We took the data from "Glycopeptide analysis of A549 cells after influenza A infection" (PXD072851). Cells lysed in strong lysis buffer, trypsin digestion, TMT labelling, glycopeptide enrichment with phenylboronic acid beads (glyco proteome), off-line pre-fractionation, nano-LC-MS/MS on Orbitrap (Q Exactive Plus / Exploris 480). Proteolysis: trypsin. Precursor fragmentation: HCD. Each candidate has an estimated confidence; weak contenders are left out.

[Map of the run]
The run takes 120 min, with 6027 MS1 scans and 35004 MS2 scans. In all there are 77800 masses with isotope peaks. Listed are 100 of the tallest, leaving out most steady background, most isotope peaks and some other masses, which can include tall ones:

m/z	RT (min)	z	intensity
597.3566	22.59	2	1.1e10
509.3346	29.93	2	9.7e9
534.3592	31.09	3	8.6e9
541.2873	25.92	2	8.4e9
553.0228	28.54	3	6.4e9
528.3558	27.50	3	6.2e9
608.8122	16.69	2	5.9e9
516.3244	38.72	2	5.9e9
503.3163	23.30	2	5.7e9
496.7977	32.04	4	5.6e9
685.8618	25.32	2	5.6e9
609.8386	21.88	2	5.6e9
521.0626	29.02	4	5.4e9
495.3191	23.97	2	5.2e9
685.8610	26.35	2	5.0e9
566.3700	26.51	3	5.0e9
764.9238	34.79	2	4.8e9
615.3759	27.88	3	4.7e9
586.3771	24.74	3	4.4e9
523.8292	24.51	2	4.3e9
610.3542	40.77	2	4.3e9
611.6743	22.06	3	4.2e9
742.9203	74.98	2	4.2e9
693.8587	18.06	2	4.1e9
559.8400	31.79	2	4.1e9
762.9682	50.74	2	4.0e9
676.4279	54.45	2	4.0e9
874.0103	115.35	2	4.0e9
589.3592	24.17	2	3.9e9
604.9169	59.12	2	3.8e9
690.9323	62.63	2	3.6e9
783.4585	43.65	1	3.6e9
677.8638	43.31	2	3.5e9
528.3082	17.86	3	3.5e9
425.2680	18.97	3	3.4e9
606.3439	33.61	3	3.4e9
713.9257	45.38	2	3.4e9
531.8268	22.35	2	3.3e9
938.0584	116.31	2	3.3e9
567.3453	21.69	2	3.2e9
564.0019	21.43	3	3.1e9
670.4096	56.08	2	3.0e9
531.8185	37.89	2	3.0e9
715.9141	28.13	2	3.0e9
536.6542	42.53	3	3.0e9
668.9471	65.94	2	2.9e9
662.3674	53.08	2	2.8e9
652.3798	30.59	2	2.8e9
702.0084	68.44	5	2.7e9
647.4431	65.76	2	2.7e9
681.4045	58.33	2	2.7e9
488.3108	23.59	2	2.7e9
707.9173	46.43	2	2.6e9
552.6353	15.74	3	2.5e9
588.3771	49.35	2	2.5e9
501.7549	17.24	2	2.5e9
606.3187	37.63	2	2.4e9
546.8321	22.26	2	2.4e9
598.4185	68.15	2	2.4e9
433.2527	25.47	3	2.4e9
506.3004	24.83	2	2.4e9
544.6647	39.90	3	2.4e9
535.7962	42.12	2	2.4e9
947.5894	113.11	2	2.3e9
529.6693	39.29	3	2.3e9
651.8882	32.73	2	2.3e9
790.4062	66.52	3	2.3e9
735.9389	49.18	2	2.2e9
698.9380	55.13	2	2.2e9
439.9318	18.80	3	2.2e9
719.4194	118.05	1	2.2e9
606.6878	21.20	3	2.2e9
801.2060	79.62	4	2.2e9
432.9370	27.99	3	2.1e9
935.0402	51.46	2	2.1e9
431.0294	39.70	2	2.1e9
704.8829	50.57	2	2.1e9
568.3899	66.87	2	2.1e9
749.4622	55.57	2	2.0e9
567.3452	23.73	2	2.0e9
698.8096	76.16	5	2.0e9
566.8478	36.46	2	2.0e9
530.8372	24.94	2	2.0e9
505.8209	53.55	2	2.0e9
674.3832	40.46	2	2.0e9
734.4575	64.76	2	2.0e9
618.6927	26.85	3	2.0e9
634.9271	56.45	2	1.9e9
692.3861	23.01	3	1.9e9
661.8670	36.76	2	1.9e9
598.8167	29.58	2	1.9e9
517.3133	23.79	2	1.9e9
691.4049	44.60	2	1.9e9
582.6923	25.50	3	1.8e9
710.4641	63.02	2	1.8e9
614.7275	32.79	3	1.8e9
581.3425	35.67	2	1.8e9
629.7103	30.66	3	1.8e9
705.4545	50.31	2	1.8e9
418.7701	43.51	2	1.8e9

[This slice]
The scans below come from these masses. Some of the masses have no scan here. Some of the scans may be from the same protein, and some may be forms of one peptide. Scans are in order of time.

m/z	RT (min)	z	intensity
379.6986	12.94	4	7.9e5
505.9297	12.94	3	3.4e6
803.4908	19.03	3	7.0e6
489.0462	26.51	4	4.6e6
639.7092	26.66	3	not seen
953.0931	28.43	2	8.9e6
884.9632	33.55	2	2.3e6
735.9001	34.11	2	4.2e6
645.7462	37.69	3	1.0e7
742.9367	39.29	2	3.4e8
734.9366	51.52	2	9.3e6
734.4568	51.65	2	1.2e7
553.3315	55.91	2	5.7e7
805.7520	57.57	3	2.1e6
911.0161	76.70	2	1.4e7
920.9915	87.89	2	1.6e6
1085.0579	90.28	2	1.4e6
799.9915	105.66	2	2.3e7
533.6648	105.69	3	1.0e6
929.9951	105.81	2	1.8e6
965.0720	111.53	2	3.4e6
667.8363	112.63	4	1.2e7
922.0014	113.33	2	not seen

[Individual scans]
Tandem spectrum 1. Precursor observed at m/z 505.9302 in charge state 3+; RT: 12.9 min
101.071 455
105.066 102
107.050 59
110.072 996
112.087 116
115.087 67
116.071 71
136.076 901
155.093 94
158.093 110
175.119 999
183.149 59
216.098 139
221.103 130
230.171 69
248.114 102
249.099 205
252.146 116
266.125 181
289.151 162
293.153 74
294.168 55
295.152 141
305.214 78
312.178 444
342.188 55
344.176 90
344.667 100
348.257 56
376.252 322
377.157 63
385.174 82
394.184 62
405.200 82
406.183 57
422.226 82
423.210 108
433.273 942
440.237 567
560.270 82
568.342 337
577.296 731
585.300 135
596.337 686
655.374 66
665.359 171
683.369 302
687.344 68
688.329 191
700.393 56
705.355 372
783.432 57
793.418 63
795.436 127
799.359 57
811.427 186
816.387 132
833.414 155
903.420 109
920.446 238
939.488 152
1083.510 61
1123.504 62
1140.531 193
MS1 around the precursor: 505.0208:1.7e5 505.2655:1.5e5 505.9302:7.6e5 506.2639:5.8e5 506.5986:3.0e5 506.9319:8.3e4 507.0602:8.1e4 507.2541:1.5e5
Match: (tmtpro)-AGYSQQHQHR - 99%
Ions assigned: y_1 = 175.119; Imm-H = 110.072; b_2 = 433.273; Imm-Y = 136.076; y_4 = 577.296; b_3 = 596.337; y_3 = 440.237; Imm-Q = 101.071; y_2 = 312.178; y_5 = 705.355; a_3 = 568.342; b_1 = 376.252; b_4 = 683.369; y_7 = 920.446; y_9 = 1140.531; y_5-NH3 = 688.329; b_5 = 811.427; QH internal = 266.125; b_4-H2O = 665.359; y_4++ = 289.151; y_6 = 833.414; b_6 = 939.488; y_2-NH3 = 295.152; SQ internal = 216.098; y_6-NH3 = 816.387; Imm-R-NH3 = 112.087; y_1-NH3 = 158.093; y_7-NH3 = 903.420; y_3-NH3 = 423.210; y_5-NH3++ = 344.667; y_3-H2O = 422.226; y_4-NH3 = 560.270; cleaved tag = 305.214; a_4 = 655.374; b_5-H2O = 793.418; y_9-NH3 = 1123.504; QQH internal = 394.184; y_8 = 1083.510; a_5 = 783.432; a_1 = 348.257; y_2-H2O = 294.168

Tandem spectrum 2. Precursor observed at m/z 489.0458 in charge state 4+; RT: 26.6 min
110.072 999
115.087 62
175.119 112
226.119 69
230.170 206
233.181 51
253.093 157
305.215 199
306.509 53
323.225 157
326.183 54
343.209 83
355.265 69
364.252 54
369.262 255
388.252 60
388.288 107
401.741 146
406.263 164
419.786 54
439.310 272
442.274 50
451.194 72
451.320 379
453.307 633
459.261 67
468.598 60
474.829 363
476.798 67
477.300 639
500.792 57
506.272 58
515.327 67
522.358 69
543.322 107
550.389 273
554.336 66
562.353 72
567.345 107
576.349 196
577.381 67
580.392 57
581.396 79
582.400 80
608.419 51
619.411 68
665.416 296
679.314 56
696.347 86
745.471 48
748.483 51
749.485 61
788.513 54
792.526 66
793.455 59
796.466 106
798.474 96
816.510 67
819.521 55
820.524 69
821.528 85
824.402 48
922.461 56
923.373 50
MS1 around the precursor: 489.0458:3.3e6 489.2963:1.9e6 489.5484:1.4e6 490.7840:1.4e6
Match: (tmtpro)-TK(tmtpro)DPTHDVK(tmtpro) - 99%
Ions assigned: Imm-H = 110.072; b_3++ = 477.300; y_1 = 451.320; y_3 = 665.416; y_2 = 550.389; cleaved tag = 305.215; b_5++ = 576.349; b_1 = 406.263; HD internal = 253.093; y_4++ = 401.741; b_5-H2O++ = 567.345; DPTH internal = 451.194; b_7+++ = 468.598; y_6++ = 500.792; b_2++ = 419.786

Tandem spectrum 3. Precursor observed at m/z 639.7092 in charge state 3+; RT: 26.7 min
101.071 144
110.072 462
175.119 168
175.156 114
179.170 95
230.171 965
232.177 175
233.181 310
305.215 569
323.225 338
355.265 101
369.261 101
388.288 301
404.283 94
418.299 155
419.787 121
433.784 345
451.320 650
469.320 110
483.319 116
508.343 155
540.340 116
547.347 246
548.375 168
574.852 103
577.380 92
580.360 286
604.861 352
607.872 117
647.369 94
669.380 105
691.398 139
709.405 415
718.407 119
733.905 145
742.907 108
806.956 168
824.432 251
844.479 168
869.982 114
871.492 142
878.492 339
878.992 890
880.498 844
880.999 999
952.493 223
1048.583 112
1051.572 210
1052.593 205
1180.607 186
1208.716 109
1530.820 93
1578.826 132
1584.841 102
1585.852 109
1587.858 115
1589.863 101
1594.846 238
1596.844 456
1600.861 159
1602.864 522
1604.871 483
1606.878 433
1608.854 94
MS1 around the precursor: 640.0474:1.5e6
Match: (tmtpro)-K(tmtpro)EVQDEEK(tmtpro) - 99%
Ions assigned: y_1 = 451.320; cleaved tag = 305.215; y_3 = 709.405; b_5++ = 604.861; b_2++ = 433.784; y_2 = 580.360; y_4 = 824.432; b_4++ = 547.347; y_5 = 952.493; y_7 = 1180.607; b_7++ = 733.905; Imm-Q = 101.071; y_3-H2O = 691.398; b_3++ = 483.319; b_5 = 1208.716; b_6++ = 669.380; b_1++ = 369.261

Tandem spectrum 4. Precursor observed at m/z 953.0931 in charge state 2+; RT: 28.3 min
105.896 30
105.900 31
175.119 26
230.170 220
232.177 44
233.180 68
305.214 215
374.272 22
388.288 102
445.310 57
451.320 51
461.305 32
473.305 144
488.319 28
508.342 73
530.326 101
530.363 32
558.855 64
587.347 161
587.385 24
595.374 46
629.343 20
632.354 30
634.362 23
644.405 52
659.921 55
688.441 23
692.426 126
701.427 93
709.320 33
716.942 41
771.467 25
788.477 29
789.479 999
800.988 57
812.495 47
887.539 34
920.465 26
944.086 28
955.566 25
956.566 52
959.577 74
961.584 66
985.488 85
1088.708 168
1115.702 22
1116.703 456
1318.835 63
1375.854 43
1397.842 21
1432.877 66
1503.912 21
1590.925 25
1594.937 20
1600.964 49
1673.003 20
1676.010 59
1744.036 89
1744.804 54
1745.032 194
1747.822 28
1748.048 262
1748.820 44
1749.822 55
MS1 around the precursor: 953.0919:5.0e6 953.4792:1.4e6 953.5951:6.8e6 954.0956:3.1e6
Match: (tmtpro)-PAGGPK(tmtpro)PPSGK(tmtpro) - 99%
Ions assigned: y_5 = 789.479; b_6 = 1116.703; cleaved tag = 305.214; a_6 = 1088.708; b_4 = 587.347; b_2 = 473.305; y_4 = 692.426; b_3 = 530.326; y_2 = 508.342; y_9 = 1432.877; b_6++ = 558.855; y_7 = 1318.835; a_2 = 445.310; y_7++ = 659.921; GGPK(tmtpro) internal = 644.405; y_1 = 451.320; y_3 = 595.374; y_8 = 1375.854; y_9++ = 716.942; PK(tmtpro) internal = 530.363; prec-H2O++ = 944.086; y_5-H2O = 771.467; GPK(tmtpro) internal = 587.385; a_1 = 374.272; y_10 = 1503.912; b_9 = 1397.842

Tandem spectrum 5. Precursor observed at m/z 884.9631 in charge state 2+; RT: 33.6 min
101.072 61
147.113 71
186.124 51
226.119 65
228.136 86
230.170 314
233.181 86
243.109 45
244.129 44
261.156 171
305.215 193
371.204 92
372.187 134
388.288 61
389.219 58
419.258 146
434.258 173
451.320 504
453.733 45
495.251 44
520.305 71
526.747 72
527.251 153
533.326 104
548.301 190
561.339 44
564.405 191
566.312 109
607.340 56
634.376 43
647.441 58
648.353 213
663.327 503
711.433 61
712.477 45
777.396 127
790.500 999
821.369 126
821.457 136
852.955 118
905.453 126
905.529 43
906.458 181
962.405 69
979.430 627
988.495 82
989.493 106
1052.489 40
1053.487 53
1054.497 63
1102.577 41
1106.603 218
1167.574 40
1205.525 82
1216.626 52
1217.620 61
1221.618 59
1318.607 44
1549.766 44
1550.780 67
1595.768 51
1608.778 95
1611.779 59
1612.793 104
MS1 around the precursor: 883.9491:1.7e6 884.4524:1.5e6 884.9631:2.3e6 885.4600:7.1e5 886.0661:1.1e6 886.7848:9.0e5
Match: (tmtpro)-NEN(deam)SNDPELK(tmtpro) - 99%
Ions assigned: y_4 = 790.500; b_6 = 979.430; y_1 = 451.320; b_3 = 663.327; y_7 = 1106.603; cleaved tag = 305.215; y_2 = 564.405; b_2 = 548.301; b_1 = 419.258; b_8 = 1205.525; a_2 = 520.305; b_6-NH3 = 962.405; y_8 = 1221.618; b_9 = 1318.607; y_5 = 905.529

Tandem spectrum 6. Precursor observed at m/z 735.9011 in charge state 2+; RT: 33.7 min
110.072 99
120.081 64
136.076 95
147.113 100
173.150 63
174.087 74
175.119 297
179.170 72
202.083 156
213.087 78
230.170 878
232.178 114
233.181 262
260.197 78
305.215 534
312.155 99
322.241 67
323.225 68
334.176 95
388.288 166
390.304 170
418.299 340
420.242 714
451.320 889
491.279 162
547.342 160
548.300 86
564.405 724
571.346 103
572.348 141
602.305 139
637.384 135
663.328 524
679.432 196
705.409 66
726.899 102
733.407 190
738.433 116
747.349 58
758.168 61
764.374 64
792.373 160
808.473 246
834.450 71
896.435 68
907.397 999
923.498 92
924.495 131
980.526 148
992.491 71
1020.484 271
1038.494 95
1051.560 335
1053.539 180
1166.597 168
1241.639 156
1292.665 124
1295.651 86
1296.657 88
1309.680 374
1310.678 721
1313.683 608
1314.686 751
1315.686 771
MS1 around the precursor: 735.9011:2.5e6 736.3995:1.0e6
Match: (tmtpro)-DAGDEDLK(tmtpro) - 99%
Ions assigned: b_6 = 907.397; y_1 = 451.320; y_2 = 564.405; b_1 = 420.242; cleaved tag = 305.215; b_4 = 663.328; y_7 = 1051.560; b_7 = 1020.484; y_4 = 808.473; y_3 = 679.432; b_2 = 491.279; b_5 = 792.373; y_6 = 980.526; prec-H2O++ = 726.899; y_5 = 923.498; b_3 = 548.300; a_7 = 992.491; a_5 = 764.374
Another precursor seems to contribute: (tmtpro)-IEGETGEK(tmtpro) (2+, m/z 735.92): b_2 = 547.342; y_3 = 637.384; b_4 = 733.407; y_4 = 738.433; b_5 = 834.450; y_6 = 924.495; y_7 = 1053.539

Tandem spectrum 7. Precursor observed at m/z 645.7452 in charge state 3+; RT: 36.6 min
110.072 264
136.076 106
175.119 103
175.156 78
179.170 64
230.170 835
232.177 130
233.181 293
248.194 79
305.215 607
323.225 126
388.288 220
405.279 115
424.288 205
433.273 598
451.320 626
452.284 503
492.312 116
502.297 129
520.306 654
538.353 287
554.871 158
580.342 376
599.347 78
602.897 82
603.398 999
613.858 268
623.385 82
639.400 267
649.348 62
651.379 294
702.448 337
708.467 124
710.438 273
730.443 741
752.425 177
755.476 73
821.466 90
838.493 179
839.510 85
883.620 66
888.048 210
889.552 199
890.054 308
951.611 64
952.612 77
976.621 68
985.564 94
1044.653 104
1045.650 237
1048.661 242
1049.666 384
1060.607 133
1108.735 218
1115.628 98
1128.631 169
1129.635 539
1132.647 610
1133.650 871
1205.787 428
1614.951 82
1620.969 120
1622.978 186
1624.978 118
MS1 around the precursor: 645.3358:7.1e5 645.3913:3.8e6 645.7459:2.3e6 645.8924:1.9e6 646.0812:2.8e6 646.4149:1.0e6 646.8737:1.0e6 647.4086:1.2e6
Match: (tmtpro)-QSPLPPQK(tmtpro)K(tmtpro) - 99%
Ions assigned: y_5++ = 603.398; b_4 = 730.443; b_2 = 520.306; y_1 = 451.320; cleaved tag = 305.215; b_1 = 433.273; y_5 = 1205.787; a_4 = 702.448; y_4 = 1108.735; y_4++ = 554.871; b_2-H2O = 502.297; y_7++ = 708.467; a_2 = 492.312; a_1 = 405.279; b_3-H2O = 599.347; PPQK(tmtpro) internal = 755.476; y_2 = 883.620

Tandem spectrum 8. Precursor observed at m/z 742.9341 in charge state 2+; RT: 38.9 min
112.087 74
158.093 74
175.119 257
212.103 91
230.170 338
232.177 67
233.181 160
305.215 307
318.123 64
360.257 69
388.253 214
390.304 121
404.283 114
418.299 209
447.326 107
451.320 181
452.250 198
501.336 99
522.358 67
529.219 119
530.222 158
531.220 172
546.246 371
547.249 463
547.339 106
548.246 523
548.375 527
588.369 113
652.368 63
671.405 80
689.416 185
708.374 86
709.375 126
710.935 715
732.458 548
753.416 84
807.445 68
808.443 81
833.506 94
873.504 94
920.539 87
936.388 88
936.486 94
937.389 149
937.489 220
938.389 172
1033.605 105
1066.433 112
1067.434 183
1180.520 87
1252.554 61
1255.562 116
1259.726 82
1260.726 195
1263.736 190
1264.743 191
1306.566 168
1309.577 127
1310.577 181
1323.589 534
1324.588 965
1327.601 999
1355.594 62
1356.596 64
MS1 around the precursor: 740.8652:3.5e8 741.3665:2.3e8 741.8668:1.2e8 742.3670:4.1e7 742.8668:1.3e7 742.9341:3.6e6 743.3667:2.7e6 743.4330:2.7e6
Match: (tmtpro)-M(ox)ISTPSPK(tmtpro) - 99%
Ions assigned: prec-CH4SO++ = 710.935; y_4 = 732.458; y_2 = 548.375; cleaved tag = 305.215; b_1 = 452.250; b_4-CH4SO = 689.416; y_1 = 451.320; b_3-CH4SO = 588.369; b_2-CH4SO = 501.336; y_5 = 833.506; b_6-CH4SO = 873.504; y_6 = 920.539; b_4 = 753.416; b_3 = 652.368

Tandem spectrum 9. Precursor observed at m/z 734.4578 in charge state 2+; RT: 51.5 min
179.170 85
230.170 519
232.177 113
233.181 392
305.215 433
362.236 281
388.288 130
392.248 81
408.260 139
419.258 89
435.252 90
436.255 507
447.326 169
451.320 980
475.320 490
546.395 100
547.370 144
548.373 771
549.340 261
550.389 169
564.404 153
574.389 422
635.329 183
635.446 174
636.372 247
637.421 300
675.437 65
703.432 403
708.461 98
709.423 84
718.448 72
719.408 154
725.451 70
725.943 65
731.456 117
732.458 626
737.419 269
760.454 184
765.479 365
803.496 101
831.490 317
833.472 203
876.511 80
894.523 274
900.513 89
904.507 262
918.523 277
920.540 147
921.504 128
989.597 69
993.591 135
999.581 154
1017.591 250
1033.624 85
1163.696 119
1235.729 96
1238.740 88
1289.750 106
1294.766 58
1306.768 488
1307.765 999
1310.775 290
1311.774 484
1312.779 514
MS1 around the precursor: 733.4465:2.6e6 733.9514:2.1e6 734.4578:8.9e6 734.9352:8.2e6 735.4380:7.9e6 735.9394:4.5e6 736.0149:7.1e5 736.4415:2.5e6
Match: (tmtpro)-GLVEGASVK(tmtpro) - 99%
Ions assigned: y_1 = 451.320; b_2 = 475.320; cleaved tag = 305.215; b_3 = 574.389; b_4 = 703.432; y_5 = 765.479; b_6 = 831.490; y_3 = 637.421; b_1 = 362.236; b_7 = 918.523; y_6 = 894.523; b_8 = 1017.591; b_5 = 760.454; y_2 = 550.389; a_2 = 447.326; b_8-H2O = 999.581; y_7 = 993.591; a_6 = 803.496; a_3 = 546.395; y_4 = 708.461; b_7-H2O = 900.513; y_6-H2O = 876.511; prec-H2O++ = 725.451; a_8 = 989.597; prec-NH3++ = 725.943; a_4 = 675.437
Another precursor seems to contribute: (tmtpro)-MISTPSPK(tmtpro) (2+, m/z 734.93): y_2 = 548.373; b_2 = 549.340; b_3 = 636.372; y_4 = 732.458; b_4 = 737.419; y_6 = 920.540; b_6 = 921.504; y_7 = 1033.624

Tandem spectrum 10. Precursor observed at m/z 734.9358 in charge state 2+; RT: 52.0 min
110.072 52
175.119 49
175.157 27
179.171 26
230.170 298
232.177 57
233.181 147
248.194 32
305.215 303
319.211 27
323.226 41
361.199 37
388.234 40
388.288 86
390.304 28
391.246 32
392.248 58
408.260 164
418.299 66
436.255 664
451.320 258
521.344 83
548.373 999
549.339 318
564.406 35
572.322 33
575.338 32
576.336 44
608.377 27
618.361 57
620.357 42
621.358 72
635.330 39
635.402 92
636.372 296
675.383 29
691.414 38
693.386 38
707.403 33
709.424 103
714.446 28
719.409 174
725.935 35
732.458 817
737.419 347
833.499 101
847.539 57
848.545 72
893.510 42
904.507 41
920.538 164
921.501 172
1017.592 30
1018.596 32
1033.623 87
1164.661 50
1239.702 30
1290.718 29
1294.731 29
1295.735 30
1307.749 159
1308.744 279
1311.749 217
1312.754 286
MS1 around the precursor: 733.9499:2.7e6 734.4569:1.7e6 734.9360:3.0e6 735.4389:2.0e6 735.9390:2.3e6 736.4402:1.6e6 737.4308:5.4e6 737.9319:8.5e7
Compared with scan 8, the neutral mass is about 16.00 Da lighter. Recurring here: scan 8's y_1, y_2, y_4, y_5 and y_6. Moved by the same mass: that scan's b_1 to 436.255, b_3 to 636.372, b_4 to 737.419.
Match: (tmtpro)-MISTPSPK(tmtpro) - 99%
Ions assigned: y_2 = 548.373; y_4 = 732.458; b_1 = 436.255; b_4 = 737.419; b_2 = 549.339; cleaved tag = 305.215; b_3 = 636.372; y_1 = 451.320; b_4-H2O = 719.409; b_6 = 921.501; a_1 = 408.260; y_6 = 920.538; a_4 = 709.424; y_5 = 833.499; y_3 = 635.402; y_7 = 1033.623; a_2 = 521.344; b_3-H2O = 618.361; a_6 = 893.510; prec-H2O++ = 725.935; y_4-H2O = 714.446; a_3 = 608.377

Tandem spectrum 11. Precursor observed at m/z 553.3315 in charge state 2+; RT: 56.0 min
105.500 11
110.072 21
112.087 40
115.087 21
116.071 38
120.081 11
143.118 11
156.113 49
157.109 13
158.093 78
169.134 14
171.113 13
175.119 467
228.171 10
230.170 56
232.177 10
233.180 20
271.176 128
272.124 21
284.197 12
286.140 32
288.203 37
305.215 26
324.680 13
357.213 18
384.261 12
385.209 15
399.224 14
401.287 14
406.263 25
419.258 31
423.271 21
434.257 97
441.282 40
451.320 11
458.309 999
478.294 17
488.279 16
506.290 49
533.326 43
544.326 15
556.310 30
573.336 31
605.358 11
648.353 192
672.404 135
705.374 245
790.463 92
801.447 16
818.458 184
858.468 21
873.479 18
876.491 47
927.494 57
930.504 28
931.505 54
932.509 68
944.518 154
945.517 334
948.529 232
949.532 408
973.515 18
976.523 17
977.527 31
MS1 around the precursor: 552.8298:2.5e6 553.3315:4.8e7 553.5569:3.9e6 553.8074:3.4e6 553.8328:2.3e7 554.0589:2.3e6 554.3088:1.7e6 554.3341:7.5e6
Match: (tmtpro)-EVDGLLR - 99%
Ions assigned: y_4 = 458.309; y_1 = 175.119; b_4 = 705.374; b_3 = 648.353; b_5 = 818.458; y_6 = 672.404; y_2-NH3 = 271.176; b_1 = 434.257; a_5 = 790.463; y_1-NH3 = 158.093; b_2 = 533.326; Imm-R-NH3 = 112.087; y_4-NH3 = 441.282; y_2 = 288.203; DGL internal = 286.140; y_5 = 573.336; y_5-NH3 = 556.310; cleaved tag = 305.215; a_1 = 406.263; VDG internal = 272.124; prec-H2O++ = 544.326; VDGL internal = 385.209; y_3 = 401.287; DGLL internal = 399.224; GL internal = 171.113; y_1-H2O = 157.109; GLL internal = 284.197; y_3-NH3 = 384.261; GL-CO internal = 143.118

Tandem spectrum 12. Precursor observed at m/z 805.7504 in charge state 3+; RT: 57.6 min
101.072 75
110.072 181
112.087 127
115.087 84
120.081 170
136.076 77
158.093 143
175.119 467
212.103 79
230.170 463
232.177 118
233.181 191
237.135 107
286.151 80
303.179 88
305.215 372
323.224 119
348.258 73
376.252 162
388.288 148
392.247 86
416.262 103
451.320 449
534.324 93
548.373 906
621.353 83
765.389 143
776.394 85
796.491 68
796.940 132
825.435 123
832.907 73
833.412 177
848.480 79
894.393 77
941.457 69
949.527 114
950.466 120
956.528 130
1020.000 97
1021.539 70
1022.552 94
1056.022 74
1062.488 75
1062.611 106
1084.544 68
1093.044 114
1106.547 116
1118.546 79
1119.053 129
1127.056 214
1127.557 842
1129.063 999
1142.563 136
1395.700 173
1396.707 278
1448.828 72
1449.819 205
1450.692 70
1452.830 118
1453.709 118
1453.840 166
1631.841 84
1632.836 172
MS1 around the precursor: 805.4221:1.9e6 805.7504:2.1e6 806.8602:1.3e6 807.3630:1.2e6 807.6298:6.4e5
Match: (tmtpro)-AC(cam)TQPRPNYASNFSVIGAR as its M+2 isotope - 95%
Ions assigned: y_1 = 175.119; cleaved tag = 305.215; y_13 isotope = 1396.707; b_12++ isotope = 833.412; y_13 = 1395.700; y_15-NH3 isotope = 1632.836; Imm-F = 120.081; b_1 = 376.252; b_4 = 765.389; y_1-NH3 = 158.093; Imm-R-NH3 = 112.087; y_4 = 416.262; y_3 = 303.179; y_14++ = 776.394; y_15-NH3 = 1631.841; y_3-NH3 = 286.151; Imm-Y = 136.076; Imm-Q = 101.072; b_16++ = 1056.022; a_1 = 348.258; b_12++ = 832.907; y_10 = 1021.539; b_14-NH3++ = 941.457; b_17++ = 1084.544

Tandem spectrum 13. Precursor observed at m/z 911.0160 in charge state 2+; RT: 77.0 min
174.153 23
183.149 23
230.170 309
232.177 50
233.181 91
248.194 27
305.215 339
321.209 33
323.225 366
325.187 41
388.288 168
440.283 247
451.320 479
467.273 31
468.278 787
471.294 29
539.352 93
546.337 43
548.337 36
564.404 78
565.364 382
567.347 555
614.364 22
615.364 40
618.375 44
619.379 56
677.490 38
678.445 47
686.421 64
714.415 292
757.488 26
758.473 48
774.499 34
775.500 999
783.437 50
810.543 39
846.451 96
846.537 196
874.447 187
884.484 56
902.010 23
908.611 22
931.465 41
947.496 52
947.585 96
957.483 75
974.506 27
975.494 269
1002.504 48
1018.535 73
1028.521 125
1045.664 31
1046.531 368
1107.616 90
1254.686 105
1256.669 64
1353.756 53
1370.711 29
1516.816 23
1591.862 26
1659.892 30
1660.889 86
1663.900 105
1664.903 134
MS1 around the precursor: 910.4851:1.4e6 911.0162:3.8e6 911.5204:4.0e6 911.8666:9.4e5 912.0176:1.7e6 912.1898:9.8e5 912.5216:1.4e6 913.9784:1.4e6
Match: (tmtpro)-YVFC(cam)TAPINK(tmtpro) - 99%
Ions assigned: y_4 = 775.500; b_1 = 468.278; b_2 = 567.347; y_1 = 451.320; y_2 = 565.364; b_6 = 1046.531; cleaved tag = 305.215; b_3 = 714.415; b_5 = 975.494; a_1 = 440.283; y_5 = 846.537; b_4 = 874.447; b_6-H2O = 1028.521; y_8 = 1254.686; y_6 = 947.585; a_4 = 846.451; a_2 = 539.352; y_7 = 1107.616; b_5-H2O = 957.483; a_6 = 1018.535; a_3 = 686.421; b_8 = 1256.669; y_9 = 1353.756; a_5 = 947.496; y_4-NH3 = 758.473; y_3 = 678.445; PIN internal = 325.187; y_2-NH3 = 548.337; b_9 = 1370.711; y_4-H2O = 757.488; prec-H2O++ = 902.010

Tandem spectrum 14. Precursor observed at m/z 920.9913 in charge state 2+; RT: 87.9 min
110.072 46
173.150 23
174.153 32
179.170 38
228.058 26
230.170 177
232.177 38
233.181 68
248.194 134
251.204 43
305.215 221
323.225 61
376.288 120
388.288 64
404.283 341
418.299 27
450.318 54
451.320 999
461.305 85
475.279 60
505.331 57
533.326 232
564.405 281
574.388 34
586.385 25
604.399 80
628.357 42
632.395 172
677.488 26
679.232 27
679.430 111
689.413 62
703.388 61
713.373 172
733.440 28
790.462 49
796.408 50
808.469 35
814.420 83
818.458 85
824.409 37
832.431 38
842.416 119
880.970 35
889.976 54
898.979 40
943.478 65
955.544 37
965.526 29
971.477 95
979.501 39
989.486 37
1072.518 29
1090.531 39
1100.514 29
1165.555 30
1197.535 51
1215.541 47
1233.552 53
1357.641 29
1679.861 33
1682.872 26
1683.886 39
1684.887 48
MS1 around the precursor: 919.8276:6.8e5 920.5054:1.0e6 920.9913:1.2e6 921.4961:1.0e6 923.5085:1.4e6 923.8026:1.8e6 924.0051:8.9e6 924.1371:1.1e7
Match: (tmtpro)-VEVTEFEDIK(tmtpro) + an aluminium ion in place of three protons (+23.958 Da) (site open) - 90%
Ions assigned: y_1 = 451.320; b_1 = 404.283; y_2 = 564.405; b_2 = 533.326; cleaved tag = 305.215; b_3 = 632.395; a_1 = 376.288; y_3 = 679.430; y_4-H2O = 814.420; a_3 = 604.399; a_2 = 505.331; y_5 = 979.501; y_6-H2O = 1090.531; y_4 = 832.431; b_4 = 733.440

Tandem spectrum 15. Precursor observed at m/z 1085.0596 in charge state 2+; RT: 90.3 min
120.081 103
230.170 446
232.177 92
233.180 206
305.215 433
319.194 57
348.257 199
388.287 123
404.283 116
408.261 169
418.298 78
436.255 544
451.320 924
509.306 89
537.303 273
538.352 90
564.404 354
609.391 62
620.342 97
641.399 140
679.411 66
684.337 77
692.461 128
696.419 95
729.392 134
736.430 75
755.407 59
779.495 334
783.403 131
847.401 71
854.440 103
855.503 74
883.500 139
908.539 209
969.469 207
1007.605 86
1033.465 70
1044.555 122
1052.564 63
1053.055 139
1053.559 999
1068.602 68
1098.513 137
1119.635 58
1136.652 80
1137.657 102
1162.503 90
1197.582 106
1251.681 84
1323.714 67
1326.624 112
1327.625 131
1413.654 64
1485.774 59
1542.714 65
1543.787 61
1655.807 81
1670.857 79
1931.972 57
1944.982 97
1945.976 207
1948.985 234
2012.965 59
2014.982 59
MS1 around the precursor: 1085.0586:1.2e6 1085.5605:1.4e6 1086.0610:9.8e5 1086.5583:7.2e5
Match: (tmtpro)-MTM(ox)YADEVESQLK(tmtpro) - 99%
Ions assigned: y_1 = 451.320; b_1 = 436.255; cleaved tag = 305.215; y_2 = 564.404; y_4 = 779.495; b_2 = 537.303; y_5 = 908.539; b_6-CH4SO = 969.469; a_1 = 408.261; prec-CH4SO++ = 1053.055; b_7-CH4SO = 1098.513; b_9-CH4SO isotope = 1327.625; b_4-CH4SO = 783.403; y_3 = 692.461; b_9-CH4SO = 1326.624; b_8-CH4SO = 1197.582; b_5-CH4SO = 854.440; y_7 isotope = 1137.657; b_3-CH4SO = 620.342; b_7 = 1162.503; a_2 = 509.306; y_6 = 1007.605; y_8 = 1251.681; y_7 = 1136.652; b_3 = 684.337; b_4 = 847.401; b_6 = 1033.465; b_10-CH4SO = 1413.654; y_10 = 1485.774

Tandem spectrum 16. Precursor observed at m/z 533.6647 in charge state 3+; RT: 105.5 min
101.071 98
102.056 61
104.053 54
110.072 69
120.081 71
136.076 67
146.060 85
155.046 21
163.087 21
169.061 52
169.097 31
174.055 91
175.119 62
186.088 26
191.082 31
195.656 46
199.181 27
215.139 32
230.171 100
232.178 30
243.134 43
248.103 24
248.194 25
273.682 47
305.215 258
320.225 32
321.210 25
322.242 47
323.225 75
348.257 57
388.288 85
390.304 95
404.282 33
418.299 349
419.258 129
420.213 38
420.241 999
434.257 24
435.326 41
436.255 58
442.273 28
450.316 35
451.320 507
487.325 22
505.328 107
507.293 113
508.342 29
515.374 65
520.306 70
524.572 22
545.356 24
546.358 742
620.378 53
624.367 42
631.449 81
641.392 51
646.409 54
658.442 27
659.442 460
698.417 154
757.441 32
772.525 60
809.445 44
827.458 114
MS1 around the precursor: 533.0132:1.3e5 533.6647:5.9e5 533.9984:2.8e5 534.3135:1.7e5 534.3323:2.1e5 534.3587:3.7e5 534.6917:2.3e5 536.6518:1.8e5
Match: (tmtpro)-IQILEGW(kyn)K(tmtpro) - 90%
Ions assigned: b_2 = 546.358; y_1 = 451.320; b_3 = 659.442; b_1 = 418.299; cleaved tag = 305.215; y_3 = 698.417; y_4 = 827.458; Imm-Q = 101.071; a_1 = 390.304; a_3 = 631.449; Imm-E = 102.056; b_4 = 772.525; y_2 = 641.392; y_4-H2O = 809.445; LE internal = 243.134; y_2-NH3 = 624.367; LE-CO internal = 215.139; GW(kyn) internal = 248.103

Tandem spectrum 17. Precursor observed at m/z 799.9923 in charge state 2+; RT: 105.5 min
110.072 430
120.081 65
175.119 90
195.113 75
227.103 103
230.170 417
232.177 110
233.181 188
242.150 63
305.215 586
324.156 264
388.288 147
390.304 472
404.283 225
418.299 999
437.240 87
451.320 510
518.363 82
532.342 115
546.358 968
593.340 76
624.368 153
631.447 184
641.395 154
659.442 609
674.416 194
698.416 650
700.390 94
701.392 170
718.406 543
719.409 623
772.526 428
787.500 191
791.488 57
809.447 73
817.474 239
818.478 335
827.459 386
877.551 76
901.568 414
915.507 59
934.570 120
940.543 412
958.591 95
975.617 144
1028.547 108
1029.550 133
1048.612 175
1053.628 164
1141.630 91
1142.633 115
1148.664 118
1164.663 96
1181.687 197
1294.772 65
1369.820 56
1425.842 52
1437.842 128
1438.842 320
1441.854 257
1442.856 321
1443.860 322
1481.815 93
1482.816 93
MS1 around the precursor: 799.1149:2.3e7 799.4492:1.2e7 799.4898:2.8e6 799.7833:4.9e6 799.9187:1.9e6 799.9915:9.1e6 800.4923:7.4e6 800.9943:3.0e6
Same neutral mass as scan 16, at another charge and at about the same time. The peaks in common include scan 16's b_1, b_2, b_3, b_4, y_1, y_2, y_3 and y_4.
Match: (tmtpro)-IQILEGW(kyn)K(tmtpro) - 90%
Ions assigned: b_1 = 418.299; b_2 = 546.358; y_3 = 698.416; b_3 = 659.442; cleaved tag = 305.215; y_1 = 451.320; a_1 = 390.304; b_4 = 772.526; b_5 = 901.568; y_5 = 940.543; y_4 = 827.459; y_7 = 1181.687; a_3 = 631.447; y_6 = 1053.628; y_2 = 641.395; y_2-NH3 = 624.368; b_7 = 1148.664; y_7-NH3 = 1164.663; b_6 = 958.591; a_2 = 518.363; y_4-H2O = 809.447; QI internal = 242.150

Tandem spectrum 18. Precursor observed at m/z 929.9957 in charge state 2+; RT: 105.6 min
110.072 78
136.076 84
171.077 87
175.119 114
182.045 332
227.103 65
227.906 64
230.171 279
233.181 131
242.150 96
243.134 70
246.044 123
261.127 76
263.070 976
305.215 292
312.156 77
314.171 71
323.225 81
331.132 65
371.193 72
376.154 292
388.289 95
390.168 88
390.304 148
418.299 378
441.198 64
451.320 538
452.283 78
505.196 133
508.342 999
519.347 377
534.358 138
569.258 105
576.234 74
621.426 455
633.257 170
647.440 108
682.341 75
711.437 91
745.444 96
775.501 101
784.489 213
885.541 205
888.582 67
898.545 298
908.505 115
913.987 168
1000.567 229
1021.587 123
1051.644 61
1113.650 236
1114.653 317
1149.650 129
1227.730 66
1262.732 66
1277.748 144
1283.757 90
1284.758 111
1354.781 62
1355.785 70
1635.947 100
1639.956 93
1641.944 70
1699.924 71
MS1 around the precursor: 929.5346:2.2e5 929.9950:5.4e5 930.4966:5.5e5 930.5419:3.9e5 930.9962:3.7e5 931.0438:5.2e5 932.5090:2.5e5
Match: DM(ox)LEAGILDTYLGK(tmtpro) - 99%
Ions assigned: y_2 = 508.342; b_2 = 263.070; y_1 = 451.320; y_3 = 621.426; y_7 isotope = 1114.653; cleaved tag = 305.215; b_3 = 376.154; y_7 = 1113.650; y_6 = 1000.567; y_4 = 784.489; y_5 = 885.541; b_6 = 633.257; b_4 = 505.196; y_9 isotope = 1284.758; b_6-CH4SO = 569.258; AGI internal = 242.150; y_9 = 1283.757; M(ox)LE internal = 390.168; Imm-Y = 136.076; b_3-CH4SO = 312.156; M(ox)L internal = 261.127; b_7-CH4SO = 682.341; b_5 = 576.234; LEAG internal = 371.193; LEA internal = 314.171; y_10 isotope = 1355.785; LE internal = 243.134; b_4-CH4SO = 441.198; y_10 = 1354.781

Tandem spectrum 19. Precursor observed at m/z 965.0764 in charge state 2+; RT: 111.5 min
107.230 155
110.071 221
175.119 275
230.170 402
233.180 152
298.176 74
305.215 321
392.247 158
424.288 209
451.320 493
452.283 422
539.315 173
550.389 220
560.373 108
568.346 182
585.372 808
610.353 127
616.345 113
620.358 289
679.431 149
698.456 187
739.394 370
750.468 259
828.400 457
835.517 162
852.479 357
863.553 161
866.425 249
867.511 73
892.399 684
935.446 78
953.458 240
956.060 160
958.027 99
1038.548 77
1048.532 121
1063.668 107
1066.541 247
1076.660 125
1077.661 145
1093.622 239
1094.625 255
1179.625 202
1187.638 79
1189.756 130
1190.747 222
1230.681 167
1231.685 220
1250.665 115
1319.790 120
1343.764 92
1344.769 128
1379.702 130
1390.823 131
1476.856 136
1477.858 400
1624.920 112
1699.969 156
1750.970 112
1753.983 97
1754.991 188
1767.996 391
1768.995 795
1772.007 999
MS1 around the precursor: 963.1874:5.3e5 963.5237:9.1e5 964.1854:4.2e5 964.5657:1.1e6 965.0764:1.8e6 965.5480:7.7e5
Match: (tmtpro)-FSAELIQHIPLSLR as its M+1 isotope - 90%
Ions assigned: y_5 = 585.372; b_1 = 452.283; y_13 isotope = 1477.858; b_4 = 739.394; b_5 = 852.479; cleaved tag = 305.215; y_1 = 175.119; b_7 isotope = 1094.625; b_7 = 1093.622; Imm-H = 110.071; b_8 isotope = 1231.685; a_1 = 424.288; y_6 = 698.456; y_5-NH3 = 568.346; b_2 = 539.315; b_8 = 1230.681; y_7 = 835.517; prec-NH3++ = 956.060; y_9 isotope = 1077.661; y_13 = 1476.856; b_9 isotope = 1344.769; b_3 = 610.353; y_9 = 1076.660; b_9 = 1343.764; PLS internal = 298.176

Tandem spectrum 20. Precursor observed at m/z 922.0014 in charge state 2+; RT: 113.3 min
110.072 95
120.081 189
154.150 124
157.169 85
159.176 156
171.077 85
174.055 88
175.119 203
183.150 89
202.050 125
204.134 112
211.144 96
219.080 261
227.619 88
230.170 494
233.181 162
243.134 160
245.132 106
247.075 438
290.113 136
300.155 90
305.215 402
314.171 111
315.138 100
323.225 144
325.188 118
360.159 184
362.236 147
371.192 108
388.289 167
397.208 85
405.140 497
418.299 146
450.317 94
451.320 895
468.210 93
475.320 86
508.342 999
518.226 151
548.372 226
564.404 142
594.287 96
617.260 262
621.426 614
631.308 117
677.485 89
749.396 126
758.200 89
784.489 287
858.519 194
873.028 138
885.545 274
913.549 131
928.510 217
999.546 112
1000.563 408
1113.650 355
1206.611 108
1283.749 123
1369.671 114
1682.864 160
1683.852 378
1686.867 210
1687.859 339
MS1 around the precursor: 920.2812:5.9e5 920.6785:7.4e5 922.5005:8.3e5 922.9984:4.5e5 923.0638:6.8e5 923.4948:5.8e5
Relative to scan 18, the neutral mass is about 15.99 Da lighter. Recurring here: scan 18's y_1, y_2, y_3, y_4, y_5, y_6, y_7 and y_9. Moved by the same mass: that scan's b_2 to 247.075, b_3 to 360.159, b_6 to 617.260.
Match: DMLEAGILDTYLGK(tmtpro) - 99%
Ions assigned: y_2 = 508.342; y_1 = 451.320; y_3 = 621.426; b_2 = 247.075; y_6 = 1000.563; cleaved tag = 305.215; y_7 = 1113.650; y_4 = 784.489; y_5 = 885.545; b_6 = 617.260; a_2 = 219.080; b_3 = 360.159; y_9 = 1283.749; LEA internal = 314.171; LEAG internal = 371.192

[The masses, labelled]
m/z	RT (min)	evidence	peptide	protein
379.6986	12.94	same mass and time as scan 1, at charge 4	(tmtpro)-AGYSQQHQHR	DNAJB14
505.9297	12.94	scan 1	(tmtpro)-AGYSQQHQHR	DNAJB14
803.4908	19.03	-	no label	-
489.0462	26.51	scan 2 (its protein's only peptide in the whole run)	(tmtpro)-TK(tmtpro)DPTHDVK(tmtpro)	CKAP2 (rests on one peptide)
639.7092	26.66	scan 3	(tmtpro)-K(tmtpro)EVQDEEK(tmtpro)	NQO1
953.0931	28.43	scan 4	(tmtpro)-PAGGPK(tmtpro)PPSGK(tmtpro)	CCT8
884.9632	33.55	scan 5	(tmtpro)-NEN(deam)SNDPELK(tmtpro)	DNAJC10
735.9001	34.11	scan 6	(tmtpro)-DAGDEDLK(tmtpro)	DNAJB14
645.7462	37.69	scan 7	(tmtpro)-QSPLPPQK(tmtpro)K(tmtpro)	SET
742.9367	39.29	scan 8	(tmtpro)-M(ox)ISTPSPK(tmtpro)	NCBP3
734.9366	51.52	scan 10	(tmtpro)-MISTPSPK(tmtpro)	NCBP3
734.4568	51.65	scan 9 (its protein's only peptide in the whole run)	(tmtpro)-GLVEGASVK(tmtpro)	NES (rests on one peptide)
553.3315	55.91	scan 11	(tmtpro)-EVDGLLR	DNAJC10 (or a close relative)
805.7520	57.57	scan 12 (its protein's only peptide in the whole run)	(tmtpro)-AC(cam)TQPRPNYASNFSVIGAR as its M+2 isotope	GAK (rests on one peptide)
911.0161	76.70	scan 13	(tmtpro)-YVFC(cam)TAPINK(tmtpro)	SUPV3L1
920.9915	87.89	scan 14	(tmtpro)-VEVTEFEDIK(tmtpro) with an aluminium ion in place of three protons (+23.958 Da) (unlocalised)	SET (or a close relative)
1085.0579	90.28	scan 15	(tmtpro)-MTM(ox)YADEVESQLK(tmtpro)	NCBP3
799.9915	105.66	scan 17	(tmtpro)-IQILEGW(kyn)K(tmtpro)	NQO1
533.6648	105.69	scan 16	(tmtpro)-IQILEGW(kyn)K(tmtpro)	NQO1
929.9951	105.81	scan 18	DM(ox)LEAGILDTYLGK(tmtpro)	CCT8
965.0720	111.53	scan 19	(tmtpro)-FSAELIQHIPLSLR as its M+1 isotope	SUPV3L1
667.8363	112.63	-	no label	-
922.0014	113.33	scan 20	DMLEAGILDTYLGK(tmtpro)	CCT8

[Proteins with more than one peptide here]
- Scans 1 and 6: 2 peptides of DnaJ homolog subfamily B member 14 (DNAJB14, Q8TBM8). These scans cover residues 118-125 and 223-232 of its 379 residues.
- Scans 3, 16 and 17: 2 peptides of NAD(P)H dehydrogenase [quinone] 1 (NQO1, P15559). These scans cover residues 202-209 and 241-248 of its 274 residues.
- Scans 4, 18 and 20: 2 peptides of T-complex protein 1 subunit theta (CCT8, P50990). These scans cover residues 491-504 and 529-539 of its 548 residues.
- Scans 5 and 11: 2 peptides of DnaJ homolog subfamily C member 10 (DNAJC10, Q8IXB1). These scans cover residues 174-180 and 376-385 of its 793 residues. 1 of the peptides could also come from a close relative.
- Scans 7 and 14: 2 peptides of Protein SET (SET, Q01105). These scans cover residues 6-14 and 123-132 of its 290 residues. 1 of the peptides could also come from a close relative.
- Scans 8, 10 and 15: 2 peptides of Nuclear cap-binding protein subunit 3 (NCBP3, Q53F19). These scans cover residues 410-417 and 422-434 of its 620 residues.
- Scans 13 and 19: 2 peptides of ATP-dependent RNA helicase SUPV3L1, mitochondrial (SUPV3L1, Q8IYB8). These scans cover residues 556-569 and 572-581 of its 786 residues.